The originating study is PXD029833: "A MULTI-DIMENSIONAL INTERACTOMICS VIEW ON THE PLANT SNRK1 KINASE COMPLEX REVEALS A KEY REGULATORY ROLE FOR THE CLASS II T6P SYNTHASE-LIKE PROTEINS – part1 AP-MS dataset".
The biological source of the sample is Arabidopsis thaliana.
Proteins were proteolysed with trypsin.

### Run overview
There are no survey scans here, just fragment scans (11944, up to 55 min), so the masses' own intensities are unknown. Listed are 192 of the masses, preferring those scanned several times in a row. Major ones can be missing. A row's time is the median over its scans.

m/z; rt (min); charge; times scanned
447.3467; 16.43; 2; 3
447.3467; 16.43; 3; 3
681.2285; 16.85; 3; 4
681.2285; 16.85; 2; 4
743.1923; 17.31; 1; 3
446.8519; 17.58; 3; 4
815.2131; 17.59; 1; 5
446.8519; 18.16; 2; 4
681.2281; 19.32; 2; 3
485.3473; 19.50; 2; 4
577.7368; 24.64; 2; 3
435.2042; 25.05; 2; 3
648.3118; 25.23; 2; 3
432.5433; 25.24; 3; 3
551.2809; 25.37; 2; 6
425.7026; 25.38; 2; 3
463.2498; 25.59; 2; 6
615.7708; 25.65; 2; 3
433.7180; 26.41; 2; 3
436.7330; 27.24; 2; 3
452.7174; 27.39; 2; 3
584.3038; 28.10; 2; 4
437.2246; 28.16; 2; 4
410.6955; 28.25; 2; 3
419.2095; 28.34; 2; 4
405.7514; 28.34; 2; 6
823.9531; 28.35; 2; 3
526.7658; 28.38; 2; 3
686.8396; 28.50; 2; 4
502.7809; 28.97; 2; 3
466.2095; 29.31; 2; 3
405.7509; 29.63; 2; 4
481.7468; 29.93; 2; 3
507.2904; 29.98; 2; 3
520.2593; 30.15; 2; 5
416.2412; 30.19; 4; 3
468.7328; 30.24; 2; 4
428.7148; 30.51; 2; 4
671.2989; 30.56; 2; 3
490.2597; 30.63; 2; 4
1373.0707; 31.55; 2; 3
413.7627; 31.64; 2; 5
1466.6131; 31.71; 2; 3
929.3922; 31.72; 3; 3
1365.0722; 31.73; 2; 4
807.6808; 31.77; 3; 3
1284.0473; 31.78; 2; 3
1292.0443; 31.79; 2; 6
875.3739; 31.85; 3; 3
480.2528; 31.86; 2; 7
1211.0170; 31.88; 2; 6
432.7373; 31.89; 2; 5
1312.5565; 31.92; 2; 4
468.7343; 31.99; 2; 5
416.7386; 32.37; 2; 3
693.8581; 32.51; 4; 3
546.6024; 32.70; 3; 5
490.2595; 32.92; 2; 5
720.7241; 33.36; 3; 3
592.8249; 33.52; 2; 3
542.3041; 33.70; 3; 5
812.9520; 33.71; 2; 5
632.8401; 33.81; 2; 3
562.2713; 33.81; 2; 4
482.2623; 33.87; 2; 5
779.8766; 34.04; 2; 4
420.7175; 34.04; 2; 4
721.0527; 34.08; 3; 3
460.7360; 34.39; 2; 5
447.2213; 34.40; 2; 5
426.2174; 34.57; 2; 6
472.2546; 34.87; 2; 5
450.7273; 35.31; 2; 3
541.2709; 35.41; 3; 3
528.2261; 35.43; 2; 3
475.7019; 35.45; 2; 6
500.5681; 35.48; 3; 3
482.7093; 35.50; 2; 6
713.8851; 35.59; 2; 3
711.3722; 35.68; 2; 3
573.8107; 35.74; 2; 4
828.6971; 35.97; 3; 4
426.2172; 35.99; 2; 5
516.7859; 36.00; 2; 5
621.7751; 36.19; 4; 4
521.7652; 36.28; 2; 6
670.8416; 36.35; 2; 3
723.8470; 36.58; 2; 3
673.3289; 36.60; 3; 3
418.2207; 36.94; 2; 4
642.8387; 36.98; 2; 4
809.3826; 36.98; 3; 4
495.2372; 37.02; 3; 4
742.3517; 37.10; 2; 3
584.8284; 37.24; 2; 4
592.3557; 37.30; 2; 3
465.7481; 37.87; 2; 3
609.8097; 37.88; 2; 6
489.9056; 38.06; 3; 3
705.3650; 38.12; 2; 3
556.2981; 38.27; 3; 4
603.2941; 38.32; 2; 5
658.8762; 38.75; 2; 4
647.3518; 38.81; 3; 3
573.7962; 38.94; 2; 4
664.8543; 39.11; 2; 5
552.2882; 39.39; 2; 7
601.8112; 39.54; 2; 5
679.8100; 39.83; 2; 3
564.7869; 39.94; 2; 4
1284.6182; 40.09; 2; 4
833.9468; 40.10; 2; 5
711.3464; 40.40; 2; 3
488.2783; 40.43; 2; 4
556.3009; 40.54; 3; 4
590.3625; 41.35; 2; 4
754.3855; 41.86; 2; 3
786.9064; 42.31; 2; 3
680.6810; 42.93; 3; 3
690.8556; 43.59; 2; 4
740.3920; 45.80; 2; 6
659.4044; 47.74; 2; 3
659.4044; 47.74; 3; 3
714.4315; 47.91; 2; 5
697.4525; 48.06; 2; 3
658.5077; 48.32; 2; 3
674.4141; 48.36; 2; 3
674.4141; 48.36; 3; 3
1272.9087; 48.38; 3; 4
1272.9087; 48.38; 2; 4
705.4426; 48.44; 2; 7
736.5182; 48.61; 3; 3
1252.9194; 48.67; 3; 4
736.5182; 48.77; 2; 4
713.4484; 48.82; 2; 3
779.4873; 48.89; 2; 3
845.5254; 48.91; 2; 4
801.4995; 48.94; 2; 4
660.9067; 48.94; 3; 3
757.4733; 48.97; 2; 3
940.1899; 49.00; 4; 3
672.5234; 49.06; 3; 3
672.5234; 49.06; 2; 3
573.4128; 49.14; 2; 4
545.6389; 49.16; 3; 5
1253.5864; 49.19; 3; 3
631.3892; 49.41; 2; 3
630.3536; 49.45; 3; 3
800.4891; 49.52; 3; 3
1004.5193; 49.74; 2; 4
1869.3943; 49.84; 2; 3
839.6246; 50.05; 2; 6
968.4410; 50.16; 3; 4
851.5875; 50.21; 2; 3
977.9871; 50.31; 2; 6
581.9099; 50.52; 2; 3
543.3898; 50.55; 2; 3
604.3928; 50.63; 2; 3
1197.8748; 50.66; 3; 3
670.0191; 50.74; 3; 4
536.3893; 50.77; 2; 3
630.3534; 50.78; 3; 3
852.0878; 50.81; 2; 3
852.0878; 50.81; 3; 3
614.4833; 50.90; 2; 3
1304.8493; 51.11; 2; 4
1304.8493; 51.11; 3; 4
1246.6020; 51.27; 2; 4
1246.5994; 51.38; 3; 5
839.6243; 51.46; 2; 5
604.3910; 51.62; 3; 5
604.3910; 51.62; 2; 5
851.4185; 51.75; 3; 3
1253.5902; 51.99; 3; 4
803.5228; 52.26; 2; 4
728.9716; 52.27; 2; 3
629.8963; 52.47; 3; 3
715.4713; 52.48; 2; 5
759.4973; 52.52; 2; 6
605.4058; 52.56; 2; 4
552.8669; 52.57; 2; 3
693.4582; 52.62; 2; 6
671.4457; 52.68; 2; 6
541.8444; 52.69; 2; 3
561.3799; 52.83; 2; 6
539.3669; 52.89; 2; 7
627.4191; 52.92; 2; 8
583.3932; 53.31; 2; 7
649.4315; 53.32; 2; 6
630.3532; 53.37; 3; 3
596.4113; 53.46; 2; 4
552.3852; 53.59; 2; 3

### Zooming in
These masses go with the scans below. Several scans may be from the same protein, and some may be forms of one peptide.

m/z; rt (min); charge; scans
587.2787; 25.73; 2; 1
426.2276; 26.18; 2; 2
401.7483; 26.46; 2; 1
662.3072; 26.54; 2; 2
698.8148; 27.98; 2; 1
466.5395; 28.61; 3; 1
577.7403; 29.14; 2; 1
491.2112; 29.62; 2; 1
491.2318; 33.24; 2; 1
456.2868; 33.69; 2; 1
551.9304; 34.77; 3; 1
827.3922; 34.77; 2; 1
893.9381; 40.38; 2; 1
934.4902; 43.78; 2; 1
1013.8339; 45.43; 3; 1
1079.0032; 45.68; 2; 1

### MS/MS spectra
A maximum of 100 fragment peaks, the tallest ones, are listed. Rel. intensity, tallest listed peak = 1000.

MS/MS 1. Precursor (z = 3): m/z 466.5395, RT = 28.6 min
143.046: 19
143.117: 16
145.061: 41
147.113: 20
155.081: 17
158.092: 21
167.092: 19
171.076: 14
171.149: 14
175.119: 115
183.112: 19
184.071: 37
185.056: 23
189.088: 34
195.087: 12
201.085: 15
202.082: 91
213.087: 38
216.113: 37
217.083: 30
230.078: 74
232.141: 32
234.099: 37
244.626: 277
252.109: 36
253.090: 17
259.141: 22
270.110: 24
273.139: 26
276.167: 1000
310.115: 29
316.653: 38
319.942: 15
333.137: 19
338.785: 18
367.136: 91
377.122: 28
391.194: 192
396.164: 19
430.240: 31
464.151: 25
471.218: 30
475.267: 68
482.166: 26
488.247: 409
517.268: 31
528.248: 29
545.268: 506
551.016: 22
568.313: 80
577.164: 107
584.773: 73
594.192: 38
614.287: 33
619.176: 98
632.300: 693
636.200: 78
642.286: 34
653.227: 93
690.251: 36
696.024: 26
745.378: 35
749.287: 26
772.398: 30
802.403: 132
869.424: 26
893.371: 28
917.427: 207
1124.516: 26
Proposed peptide: NDGGHN[Deamidated]GISGPDTR (98%)
Annotation: y1 = 175.119; y2 = 276.167; y3 = 391.194; y4 = 488.247; y4++ = 244.626; y5 = 545.268; y5++ = 273.139; y6 = 632.300; y6++ = 316.653; y7 = 745.378; y8 = 802.403; y9 = 917.427; y12++ = 584.773; y13++ = 642.286; b2 = 230.078; b7 = 653.227; y1-NH3 = 158.092; y2-NH3 = 259.141; y4-NH3 = 471.218; y5-NH3 = 528.248; y6-H2O = 614.287; b5-NH3 = 464.151; b7-NH3 = 636.200; b8-NH3 = 749.287; a2 = 202.082; int SG = 145.061; int GP = 155.081; int GH-CO = 167.092; int DT-CO = 189.088; int GH = 195.087; int PD = 213.087; int DT = 217.083; int GGH = 252.109; int GPD = 270.110; int GHN[Deamidated] = 310.115; int DGGH = 367.136

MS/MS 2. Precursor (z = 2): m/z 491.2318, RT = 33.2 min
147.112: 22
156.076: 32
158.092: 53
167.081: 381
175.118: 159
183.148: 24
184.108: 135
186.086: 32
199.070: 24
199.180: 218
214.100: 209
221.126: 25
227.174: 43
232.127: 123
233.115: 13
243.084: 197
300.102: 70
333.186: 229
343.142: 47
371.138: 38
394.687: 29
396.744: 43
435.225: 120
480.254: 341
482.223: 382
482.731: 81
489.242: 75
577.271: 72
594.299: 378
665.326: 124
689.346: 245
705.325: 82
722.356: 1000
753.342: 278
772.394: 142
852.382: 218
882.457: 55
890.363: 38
Proposed peptide: QMGANFTGR (99%)
Annotation: y1 = 175.118; y3 = 333.186; y4 = 480.254; y5 = 594.299; y7 = 722.356; y1-NH3 = 158.092; y5-NH3 = 577.271; y7-NH3 = 705.325; b3-NH3 = 300.102; b4-NH3 = 371.138; prec-H2O++ = 482.223; int AN = 186.086

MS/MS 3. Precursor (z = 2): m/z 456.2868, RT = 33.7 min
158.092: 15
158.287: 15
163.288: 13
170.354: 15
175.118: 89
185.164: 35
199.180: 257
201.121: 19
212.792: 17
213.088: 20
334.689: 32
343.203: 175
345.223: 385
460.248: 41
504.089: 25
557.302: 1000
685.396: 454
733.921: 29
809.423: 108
Proposed peptide: LIKPDLGR (99%)
Annotation: y1 = 175.118; y3 = 345.223; y4 = 460.248; y5 = 557.302; y6 = 685.396; y6++ = 343.203; y1-NH3 = 158.092; y6-NH3++ = 334.689; a2 = 199.180; int PD = 213.088

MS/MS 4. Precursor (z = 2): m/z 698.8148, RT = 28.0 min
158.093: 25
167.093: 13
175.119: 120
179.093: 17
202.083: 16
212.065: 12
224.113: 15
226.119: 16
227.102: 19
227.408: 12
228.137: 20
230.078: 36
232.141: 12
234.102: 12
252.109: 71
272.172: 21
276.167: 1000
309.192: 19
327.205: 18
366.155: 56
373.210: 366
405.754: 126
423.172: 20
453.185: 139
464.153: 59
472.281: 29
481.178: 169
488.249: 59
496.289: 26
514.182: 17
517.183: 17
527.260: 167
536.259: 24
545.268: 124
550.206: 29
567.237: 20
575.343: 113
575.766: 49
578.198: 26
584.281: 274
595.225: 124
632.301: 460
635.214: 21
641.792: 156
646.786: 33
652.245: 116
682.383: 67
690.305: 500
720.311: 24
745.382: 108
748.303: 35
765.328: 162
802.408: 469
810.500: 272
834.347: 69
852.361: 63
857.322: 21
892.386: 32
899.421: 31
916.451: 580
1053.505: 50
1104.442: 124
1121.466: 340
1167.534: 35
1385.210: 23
Relative to scan 1, the neutral mass is about 0.98 Da lighter. The peaks in common include scan 1's b2, y1, y2, y4, y5, y6, y7 and y8. Moved by the same mass, divided by the ion's charge: scan 1's b7 to 652.245, y9 to 916.451, y12++ to 584.281, y13++ to 641.792.
Proposed peptide: NDGGHNGISGPDTR (99%)
Annotation: y1 = 175.119; y2 = 276.167; y4 = 488.249; y5 = 545.268; y6 = 632.301; y7 = 745.382; y8 = 802.408; y9 = 916.451; y10 = 1053.505; y10++ = 527.260; y12++ = 584.281; y13++ = 641.792; b2 = 230.078; b5 = 481.178; b6 = 595.225; b7 = 652.245; b8 = 765.328; b9 = 852.361; b12 = 1121.466; y1-NH3 = 158.093; y9-NH3 = 899.421; y12-NH3++ = 575.766; b2-H2O = 212.065; b5-NH3 = 464.153; b6-NH3 = 578.198; b7-NH3 = 635.214; b8-NH3 = 748.303; b9-H2O = 834.347; b12-NH3 = 1104.442; a2 = 202.083; a5 = 453.185; prec-NH3++ = 690.305; int HN-CO = 224.113; int HN = 252.109; int GGHN = 366.155

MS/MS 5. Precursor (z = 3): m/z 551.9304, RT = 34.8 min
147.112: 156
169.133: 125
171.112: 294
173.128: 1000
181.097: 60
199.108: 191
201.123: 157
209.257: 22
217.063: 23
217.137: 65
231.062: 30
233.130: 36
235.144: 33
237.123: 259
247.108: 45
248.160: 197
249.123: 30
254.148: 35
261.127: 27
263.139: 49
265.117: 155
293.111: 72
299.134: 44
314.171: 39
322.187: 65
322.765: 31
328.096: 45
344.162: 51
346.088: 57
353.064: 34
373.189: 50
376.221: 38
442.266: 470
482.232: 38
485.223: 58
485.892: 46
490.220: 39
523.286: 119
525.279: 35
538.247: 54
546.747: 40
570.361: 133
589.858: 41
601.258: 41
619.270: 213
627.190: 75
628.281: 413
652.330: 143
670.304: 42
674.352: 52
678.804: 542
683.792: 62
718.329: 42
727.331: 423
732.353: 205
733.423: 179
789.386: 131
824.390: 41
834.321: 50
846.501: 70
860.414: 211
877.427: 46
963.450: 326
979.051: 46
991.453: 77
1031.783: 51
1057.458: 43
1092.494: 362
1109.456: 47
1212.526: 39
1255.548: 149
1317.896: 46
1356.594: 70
Proposed peptide: SLPTYESSHEFQTK (99%)
Annotation: y1 = 147.112; y2 = 248.160; y3 = 376.221; y4 = 523.286; y5 = 652.330; y6 = 789.386; y8 = 963.450; y8++ = 482.232; y9 = 1092.494; y9++ = 546.747; y10 = 1255.548; y10++ = 628.281; y11 = 1356.594; y11++ = 678.804; y12++ = 727.331; y12+++ = 485.223; b2 = 201.123; y10-H2O++ = 619.270; y12-H2O++ = 718.329; a2 = 173.128; int PT-CO = 171.112; int PT-H2O = 181.097; int PT = 199.108; int TY-CO = 237.123; int TY-H2O = 247.108; int TY = 265.117; int YE = 293.111

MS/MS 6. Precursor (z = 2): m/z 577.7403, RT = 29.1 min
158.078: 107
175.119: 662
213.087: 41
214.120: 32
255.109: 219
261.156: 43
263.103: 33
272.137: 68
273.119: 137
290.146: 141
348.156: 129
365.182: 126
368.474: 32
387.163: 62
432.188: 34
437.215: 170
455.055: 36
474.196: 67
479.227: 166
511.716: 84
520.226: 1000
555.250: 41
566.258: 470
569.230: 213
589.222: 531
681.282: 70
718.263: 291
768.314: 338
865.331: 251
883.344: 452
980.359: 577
Proposed peptide: DRDSDEFDR (99%)
Annotation: y1 = 175.119; y2 = 290.146; y3 = 437.215; y4 = 566.258; y5 = 681.282; y6 = 768.314; y7 = 883.344; y8++ = 520.226; b2 = 272.137; b3 = 387.163; b4 = 474.196; b5 = 589.222; b6 = 718.263; b7 = 865.331; b8 = 980.359; y2-NH3 = 273.119; y8-NH3++ = 511.716; b2-NH3 = 255.109; prec-NH3++ = 569.230; int FD = 263.103

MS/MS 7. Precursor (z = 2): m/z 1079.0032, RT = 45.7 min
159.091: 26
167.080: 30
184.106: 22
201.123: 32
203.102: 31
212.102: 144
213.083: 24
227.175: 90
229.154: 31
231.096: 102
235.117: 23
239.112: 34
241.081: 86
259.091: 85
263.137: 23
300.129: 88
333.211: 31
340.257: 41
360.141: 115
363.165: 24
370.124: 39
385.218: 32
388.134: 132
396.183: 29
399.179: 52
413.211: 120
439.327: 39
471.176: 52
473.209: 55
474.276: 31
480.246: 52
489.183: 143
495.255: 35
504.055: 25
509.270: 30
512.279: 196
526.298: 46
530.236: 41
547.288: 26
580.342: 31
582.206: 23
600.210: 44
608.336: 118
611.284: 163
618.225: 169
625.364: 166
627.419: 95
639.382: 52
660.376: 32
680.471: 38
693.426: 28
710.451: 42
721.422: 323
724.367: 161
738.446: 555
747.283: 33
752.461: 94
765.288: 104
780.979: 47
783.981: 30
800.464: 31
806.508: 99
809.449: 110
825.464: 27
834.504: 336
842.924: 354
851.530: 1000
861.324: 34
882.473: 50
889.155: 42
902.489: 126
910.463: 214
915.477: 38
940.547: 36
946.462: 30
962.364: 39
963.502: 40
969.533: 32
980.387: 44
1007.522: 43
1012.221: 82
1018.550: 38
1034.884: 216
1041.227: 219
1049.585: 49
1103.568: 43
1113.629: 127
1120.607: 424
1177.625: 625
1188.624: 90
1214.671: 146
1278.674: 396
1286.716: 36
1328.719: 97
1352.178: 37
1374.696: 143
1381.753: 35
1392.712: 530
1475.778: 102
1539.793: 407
Proposed peptide: TEEEEFNTGPLSVLMM[Oxidation]SVK (98%)
Annotation: y3 = 333.211; y4 = 480.246; y5 = 611.284; y6 = 724.367; y8 = 910.463; y9++ = 512.279; y10 = 1120.607; y11 = 1177.625; y12 = 1278.674; y13 = 1392.712; y14 = 1539.793; b2 = 231.096; b3 = 360.141; b4 = 489.183; b5 = 618.225; b6 = 765.288; b8 = 980.387; y2-NH3 = 229.154; y5-CH4SO = 547.288; y6-CH4SO = 660.376; y10-NH3 = 1103.568; y11-CH4SO = 1113.629; y12-CH4SO = 1214.671; y13-CH4SO = 1328.719; y13-H2O = 1374.696; y14-CH4SO = 1475.778; b2-H2O = 213.083; b4-H2O = 471.176; b5-H2O = 600.210; b6-H2O = 747.283; b7-H2O = 861.324; b8-H2O = 962.364; a2 = 203.102; int FNT = 363.165; int EEE-H2O = 370.124; int EEE = 388.134

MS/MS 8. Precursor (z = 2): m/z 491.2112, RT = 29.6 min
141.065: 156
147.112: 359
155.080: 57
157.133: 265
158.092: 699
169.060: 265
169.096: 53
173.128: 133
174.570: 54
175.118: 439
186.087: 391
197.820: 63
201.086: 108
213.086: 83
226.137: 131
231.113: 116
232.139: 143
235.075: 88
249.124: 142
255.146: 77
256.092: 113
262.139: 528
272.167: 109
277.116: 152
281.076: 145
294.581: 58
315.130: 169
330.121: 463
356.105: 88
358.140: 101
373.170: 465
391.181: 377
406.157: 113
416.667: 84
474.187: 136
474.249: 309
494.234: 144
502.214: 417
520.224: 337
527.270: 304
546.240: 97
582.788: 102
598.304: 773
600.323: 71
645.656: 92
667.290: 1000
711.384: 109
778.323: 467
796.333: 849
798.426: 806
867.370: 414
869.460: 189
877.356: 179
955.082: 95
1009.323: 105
Proposed peptide: NAEFEEDK (99%)
Annotation: y1 = 147.112; y2 = 262.139; y3 = 391.181; y4 = 520.224; y5 = 667.290; y6 = 796.333; y7 = 867.370; b2 = 186.087; b3 = 315.130; y3-H2O = 373.170; y4-H2O = 502.214; y6-H2O = 778.323; b2-NH3 = 169.060; a2 = 158.092; int AE = 201.086; int EF-CO = 249.124; int EF = 277.116; int EFE = 406.157

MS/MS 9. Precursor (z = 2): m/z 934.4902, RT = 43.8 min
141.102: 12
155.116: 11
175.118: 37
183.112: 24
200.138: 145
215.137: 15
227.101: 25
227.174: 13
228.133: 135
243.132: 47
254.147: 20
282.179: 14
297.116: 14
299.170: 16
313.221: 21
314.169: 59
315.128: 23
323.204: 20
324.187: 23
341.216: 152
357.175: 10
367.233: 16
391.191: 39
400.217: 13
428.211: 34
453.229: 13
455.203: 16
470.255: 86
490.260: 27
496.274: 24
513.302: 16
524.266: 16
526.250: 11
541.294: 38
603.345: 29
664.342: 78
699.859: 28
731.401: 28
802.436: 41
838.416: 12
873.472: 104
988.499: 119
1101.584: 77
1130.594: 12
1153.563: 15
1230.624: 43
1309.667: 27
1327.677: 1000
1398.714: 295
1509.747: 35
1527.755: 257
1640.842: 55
Proposed peptide: NLLEAPEIDAAQLVTDR (99%)
Annotation: y1 = 175.118; y3 = 391.191; y4 = 490.260; y5 = 603.345; y6 = 731.401; y7 = 802.436; y8 = 873.472; y9 = 988.499; y10 = 1101.584; y11 = 1230.624; y12 = 1327.677; y12++ = 664.342; y13 = 1398.714; y13++ = 699.859; y14 = 1527.755; y15 = 1640.842; b2 = 228.133; b3 = 341.216; b4 = 470.255; b5 = 541.294; y12-H2O = 1309.667; y14-H2O = 1509.747; b3-H2O = 323.204; b3-NH3 = 324.187; b4-NH3 = 453.229; b5-NH3 = 524.266; a2 = 200.138; a3 = 313.221; a5 = 513.302; int LE-CO = 215.137; int PE = 227.101; int LL = 227.174; int LE = 243.132; int LEA = 314.169; int PEIDA = 526.250

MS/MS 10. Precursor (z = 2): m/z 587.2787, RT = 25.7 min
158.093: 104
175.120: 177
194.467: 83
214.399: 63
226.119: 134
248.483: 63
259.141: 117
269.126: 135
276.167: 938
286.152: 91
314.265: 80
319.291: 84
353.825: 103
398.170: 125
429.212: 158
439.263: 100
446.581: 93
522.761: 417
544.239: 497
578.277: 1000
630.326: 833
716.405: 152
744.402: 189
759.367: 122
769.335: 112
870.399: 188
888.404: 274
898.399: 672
Proposed peptide: EREEPQETR (99%)
Annotation: y1 = 175.120; y2 = 276.167; y5 = 630.326; y6 = 759.367; y7 = 888.404; y8++ = 522.761; b2 = 286.152; b4 = 544.239; b7 = 898.399; y1-NH3 = 158.093; y2-NH3 = 259.141; y7-H2O = 870.399; b2-NH3 = 269.126; b3-NH3 = 398.170; prec-H2O++ = 578.277; int PQ = 226.119

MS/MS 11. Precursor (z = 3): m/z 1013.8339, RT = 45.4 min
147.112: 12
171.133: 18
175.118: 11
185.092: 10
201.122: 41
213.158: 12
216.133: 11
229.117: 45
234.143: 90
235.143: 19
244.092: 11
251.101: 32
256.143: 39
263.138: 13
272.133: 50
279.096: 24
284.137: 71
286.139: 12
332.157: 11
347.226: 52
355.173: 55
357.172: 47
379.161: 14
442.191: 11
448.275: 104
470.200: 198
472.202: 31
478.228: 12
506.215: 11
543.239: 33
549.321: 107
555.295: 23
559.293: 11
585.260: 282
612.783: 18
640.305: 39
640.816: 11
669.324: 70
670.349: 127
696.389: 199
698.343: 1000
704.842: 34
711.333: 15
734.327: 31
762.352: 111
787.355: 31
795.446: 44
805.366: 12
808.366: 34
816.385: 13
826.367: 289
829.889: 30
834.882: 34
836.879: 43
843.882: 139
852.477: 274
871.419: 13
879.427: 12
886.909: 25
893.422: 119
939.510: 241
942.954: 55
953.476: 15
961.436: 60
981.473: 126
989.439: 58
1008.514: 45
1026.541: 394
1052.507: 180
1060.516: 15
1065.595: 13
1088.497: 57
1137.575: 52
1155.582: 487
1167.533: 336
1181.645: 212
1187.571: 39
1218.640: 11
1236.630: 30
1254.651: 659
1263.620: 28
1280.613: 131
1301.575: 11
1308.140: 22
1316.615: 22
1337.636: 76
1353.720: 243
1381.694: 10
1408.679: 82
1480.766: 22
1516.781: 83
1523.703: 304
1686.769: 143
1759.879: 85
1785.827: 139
Proposed peptide: RDPSEIPWADLGADYVVESSGVFTTLSK (99%)
Annotation: y1 = 147.112; y2 = 234.143; y3 = 347.226; y4 = 448.275; y5 = 549.321; y6 = 696.389; y8 = 852.477; y9 = 939.510; y10 = 1026.541; y11 = 1155.582; y12 = 1254.651; y13 = 1353.720; y14 = 1516.781; y17 = 1759.879; b2 = 272.133; b5 = 585.260; b6 = 698.343; b8 = 981.473; b9 = 1052.507; b10 = 1167.533; b11 = 1280.613; b11++ = 640.816; b12 = 1337.636; b12++ = 669.324; b13 = 1408.679; b13++ = 704.842; b14 = 1523.703; b14++ = 762.352; b15 = 1686.769; b15++ = 843.882; b16 = 1785.827; b16++ = 893.422; b17++ = 942.954; y2-H2O = 216.133; y11-H2O = 1137.575; y12-H2O = 1236.630; b15-H2O++ = 834.882; a6 = 670.349; a8 = 953.476; int PS = 185.092; int LS = 201.122; int DL = 229.117; int YV-CO = 235.143; int GAD = 244.092; int DY-CO = 251.101; int PW-CO = 256.143; int YV = 263.138; int DY = 279.096; int PW = 284.137; int DLG = 286.139; int PWA = 355.173; int ADLG = 357.172; int PWAD = 470.200; int PWADLG = 640.305

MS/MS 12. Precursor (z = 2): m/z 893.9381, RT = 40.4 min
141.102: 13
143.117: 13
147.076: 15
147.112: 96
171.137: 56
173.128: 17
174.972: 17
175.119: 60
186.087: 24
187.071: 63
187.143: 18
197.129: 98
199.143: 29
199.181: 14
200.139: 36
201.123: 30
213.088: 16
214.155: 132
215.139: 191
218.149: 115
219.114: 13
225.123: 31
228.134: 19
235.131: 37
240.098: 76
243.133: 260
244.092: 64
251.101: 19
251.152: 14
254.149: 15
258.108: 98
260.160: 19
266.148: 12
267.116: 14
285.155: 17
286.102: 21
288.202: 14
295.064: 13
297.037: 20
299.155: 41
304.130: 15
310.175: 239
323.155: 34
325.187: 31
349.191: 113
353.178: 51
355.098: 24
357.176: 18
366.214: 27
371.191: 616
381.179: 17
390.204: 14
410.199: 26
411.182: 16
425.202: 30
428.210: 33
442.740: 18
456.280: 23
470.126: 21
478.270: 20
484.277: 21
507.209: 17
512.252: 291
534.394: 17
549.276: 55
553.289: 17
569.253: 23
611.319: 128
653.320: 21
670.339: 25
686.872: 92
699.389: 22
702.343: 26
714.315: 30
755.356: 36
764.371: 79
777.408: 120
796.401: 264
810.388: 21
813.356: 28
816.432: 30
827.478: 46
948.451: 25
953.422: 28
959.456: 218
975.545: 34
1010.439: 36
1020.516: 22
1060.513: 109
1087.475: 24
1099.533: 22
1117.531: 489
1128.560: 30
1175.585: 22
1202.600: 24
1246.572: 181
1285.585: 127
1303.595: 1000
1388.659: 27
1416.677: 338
Proposed peptide: LEQIGEGTYGQVYMAK (99%)
Annotation: y1 = 147.112; y2 = 218.149; y3 = 349.191; y4 = 512.252; y5 = 611.319; y7 = 796.401; y8 = 959.456; y9 = 1060.513; y10 = 1117.531; y11 = 1246.572; y12 = 1303.595; y13 = 1416.677; b2 = 243.133; b3 = 371.191; b4 = 484.277; b6 = 670.339; y2-H2O = 200.139; y2-NH3 = 201.123; y12-H2O = 1285.585; b2-H2O = 225.123; b3-H2O = 353.178; a2 = 215.139; a4 = 456.280; int GQ = 186.087; int GE = 187.071; int QV = 228.134; int EQ-H2O = 240.098; int GEG = 244.092; int EQ = 258.108; int GQV = 285.155; int IGEG = 357.176; int EQIG = 428.210

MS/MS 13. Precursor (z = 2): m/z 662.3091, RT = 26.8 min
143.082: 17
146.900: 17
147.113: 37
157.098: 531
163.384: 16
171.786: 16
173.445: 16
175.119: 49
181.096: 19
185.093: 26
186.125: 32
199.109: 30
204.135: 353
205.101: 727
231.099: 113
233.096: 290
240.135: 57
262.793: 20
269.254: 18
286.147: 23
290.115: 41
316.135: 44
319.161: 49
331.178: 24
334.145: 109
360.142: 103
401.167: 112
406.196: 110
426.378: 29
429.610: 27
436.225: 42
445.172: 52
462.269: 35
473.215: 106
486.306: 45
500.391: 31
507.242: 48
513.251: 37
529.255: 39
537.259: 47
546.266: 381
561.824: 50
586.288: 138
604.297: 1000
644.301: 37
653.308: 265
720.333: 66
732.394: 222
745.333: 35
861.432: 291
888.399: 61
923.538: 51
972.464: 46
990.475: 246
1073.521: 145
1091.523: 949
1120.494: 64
Proposed peptide: TMTEEKPTSDGK (99%)
Annotation: y1 = 147.113; y2 = 204.135; y3 = 319.161; y4 = 406.196; y5 = 507.242; y6 = 604.297; y7 = 732.394; y8 = 861.432; y9 = 990.475; y10 = 1091.523; y10++ = 546.266; b2 = 233.096; b3 = 334.145; b6 = 720.333; b10 = 1120.494; y2-H2O = 186.125; y6-H2O = 586.288; y9-H2O = 972.464; y10-H2O = 1073.521; y10-H2O++ = 537.259; b3-H2O = 316.135; b4-H2O = 445.172; a2 = 205.101; prec-H2O++ = 653.308; int PT-H2O = 181.096; int PT = 199.109; int TE = 231.099; int TEE = 360.142; int PTSD = 401.167

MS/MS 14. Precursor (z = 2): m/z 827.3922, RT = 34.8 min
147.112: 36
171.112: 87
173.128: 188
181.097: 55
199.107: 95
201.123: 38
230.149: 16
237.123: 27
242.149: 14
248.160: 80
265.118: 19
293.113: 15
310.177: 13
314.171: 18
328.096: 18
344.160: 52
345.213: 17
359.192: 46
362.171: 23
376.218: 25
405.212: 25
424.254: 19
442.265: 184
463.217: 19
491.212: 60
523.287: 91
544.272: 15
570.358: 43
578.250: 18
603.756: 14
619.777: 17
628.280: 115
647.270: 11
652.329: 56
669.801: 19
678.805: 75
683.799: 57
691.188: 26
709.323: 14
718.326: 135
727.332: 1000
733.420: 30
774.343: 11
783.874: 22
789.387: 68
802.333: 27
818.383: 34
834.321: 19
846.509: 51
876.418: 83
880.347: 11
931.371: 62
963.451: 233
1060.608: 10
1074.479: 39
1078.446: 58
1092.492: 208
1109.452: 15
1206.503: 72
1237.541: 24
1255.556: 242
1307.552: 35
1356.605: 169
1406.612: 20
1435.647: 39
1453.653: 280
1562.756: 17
The same neutral mass as scan 5, at another charge and at about the same time. Recurring here: scan 5's y6, y8, y9, y10, y10++, y11, y11++ and y12++.
Proposed peptide: SLPTYESSHEFQTK (99%)
Annotation: y1 = 147.112; y2 = 248.160; y3 = 376.218; y4 = 523.287; y5 = 652.329; y6 = 789.387; y7 = 876.418; y8 = 963.451; y9 = 1092.492; y10 = 1255.556; y10++ = 628.280; y11 = 1356.605; y11++ = 678.805; y12 = 1453.653; y12++ = 727.332; y13++ = 783.874; b2 = 201.123; b12 = 1406.612; y2-H2O = 230.149; y3-NH3 = 359.192; y9-H2O = 1074.479; y10-H2O = 1237.541; y11-H2O++ = 669.801; y12-H2O = 1435.647; y12-H2O++ = 718.326; b5-H2O = 544.272; a2 = 173.128; prec-H2O++ = 818.383; int PT-CO = 171.112; int PT-H2O = 181.097; int PT = 199.107; int TY-CO = 237.123; int TY = 265.118; int YE = 293.113; int PTY-H2O = 344.160; int PTY = 362.171; int PTYE = 491.212

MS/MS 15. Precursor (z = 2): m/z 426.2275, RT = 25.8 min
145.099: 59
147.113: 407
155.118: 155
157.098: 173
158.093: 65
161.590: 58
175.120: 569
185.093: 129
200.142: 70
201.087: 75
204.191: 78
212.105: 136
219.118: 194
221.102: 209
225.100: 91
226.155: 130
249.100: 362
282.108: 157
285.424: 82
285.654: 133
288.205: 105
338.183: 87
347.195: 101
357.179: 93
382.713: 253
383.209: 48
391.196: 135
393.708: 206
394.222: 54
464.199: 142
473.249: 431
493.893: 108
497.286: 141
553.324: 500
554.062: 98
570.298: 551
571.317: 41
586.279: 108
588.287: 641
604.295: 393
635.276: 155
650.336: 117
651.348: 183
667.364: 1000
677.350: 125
Proposed peptide: SPNQHIR (95%)
Annotation: y1 = 175.120; y2 = 288.205; y4 = 553.324; y5 = 667.364; y6++ = 382.713; b2 = 185.093; y1-NH3 = 158.093; y5-NH3 = 650.336; b3-NH3 = 282.108; a2 = 157.098

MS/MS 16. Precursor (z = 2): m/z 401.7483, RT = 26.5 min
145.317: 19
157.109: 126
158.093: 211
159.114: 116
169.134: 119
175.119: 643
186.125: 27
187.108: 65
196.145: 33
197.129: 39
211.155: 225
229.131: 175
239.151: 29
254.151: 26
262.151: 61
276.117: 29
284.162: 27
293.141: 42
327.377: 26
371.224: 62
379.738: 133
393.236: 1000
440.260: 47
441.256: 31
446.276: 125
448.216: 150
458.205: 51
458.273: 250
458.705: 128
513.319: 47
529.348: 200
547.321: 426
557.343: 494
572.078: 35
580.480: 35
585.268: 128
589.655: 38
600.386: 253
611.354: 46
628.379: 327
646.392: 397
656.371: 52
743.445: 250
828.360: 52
Proposed peptide: RVTTVAR (99%)
Annotation: y1 = 175.119; y4 = 446.276; y5 = 547.321; y6 = 646.392; b4 = 458.273; b5 = 557.343; b6 = 628.379; y1-H2O = 157.109; y1-NH3 = 158.093; y2-NH3 = 229.131; b2-NH3 = 239.151; b4-H2O = 440.260; b6-NH3 = 611.354; a5 = 529.348; a6 = 600.386; prec-NH3++ = 393.236

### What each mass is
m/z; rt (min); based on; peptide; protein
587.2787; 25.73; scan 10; EREEPQETR; SKIP
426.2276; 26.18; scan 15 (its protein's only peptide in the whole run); SPNQHIR; F10B6.11 (Q9LQV9) (rests on one peptide)
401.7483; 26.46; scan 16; RVTTVAR; SEC23G
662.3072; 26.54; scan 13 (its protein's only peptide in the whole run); TMTEEKPTSDGK; PVA42 (rests on one peptide)
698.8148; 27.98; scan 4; NDGGHNGISGPDTR; RRM domain-containing protein (A0A654EBF5)
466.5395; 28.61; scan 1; NDGGHN[Deamidated]GISGPDTR; RRM domain-containing protein (A0A654EBF5)
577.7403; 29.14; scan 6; DRDSDEFDR; RRM domain-containing protein (A0A654EBF5)
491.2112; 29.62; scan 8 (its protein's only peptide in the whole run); NAEFEEDK; CSN3 (rests on one peptide)
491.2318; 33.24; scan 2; QMGANFTGR; RRM domain-containing protein (A0A654EBF5)
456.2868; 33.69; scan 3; LIKPDLGR; ASN2
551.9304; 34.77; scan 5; SLPTYESSHEFQTK; CDKC-2 (or a close relative)
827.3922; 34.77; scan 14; SLPTYESSHEFQTK; CDKC-2 (or a close relative)
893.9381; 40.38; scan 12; LEQIGEGTYGQVYMAK; CDKC-2 (or a close relative)
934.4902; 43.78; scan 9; NLLEAPEIDAAQLVTDR; SEC23G
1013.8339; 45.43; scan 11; RDPSEIPWADLGADYVVESSGVFTTLSK; GAPCP1
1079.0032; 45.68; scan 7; TEEEEFNTGPLSVLMM[Oxidation]SVK; Small nuclear ribonucleoprotein Sm D2 (Q8RUH0)

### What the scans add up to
- Scans 1, 2, 4 and 6: 3 peptides of RRM domain-containing protein (AN1_LOCUS1429, A0A654EBF5). These scans cover residues 96-109, 285-293 and 532-540 of its 574 residues.
- Scans 5, 12 and 14: 2 peptides of Cyclin-dependent kinase C-2 (CDKC-2, Q8W4P1). These scans cover residues 29-44 and 336-349 of its 513 residues. Each could also come from a close relative.
- Scans 9 and 16: 2 peptides of Protein transport protein SEC23 G (SEC23G, Q84WI4). These scans cover residues 531-537 and 717-733 of its 794 residues.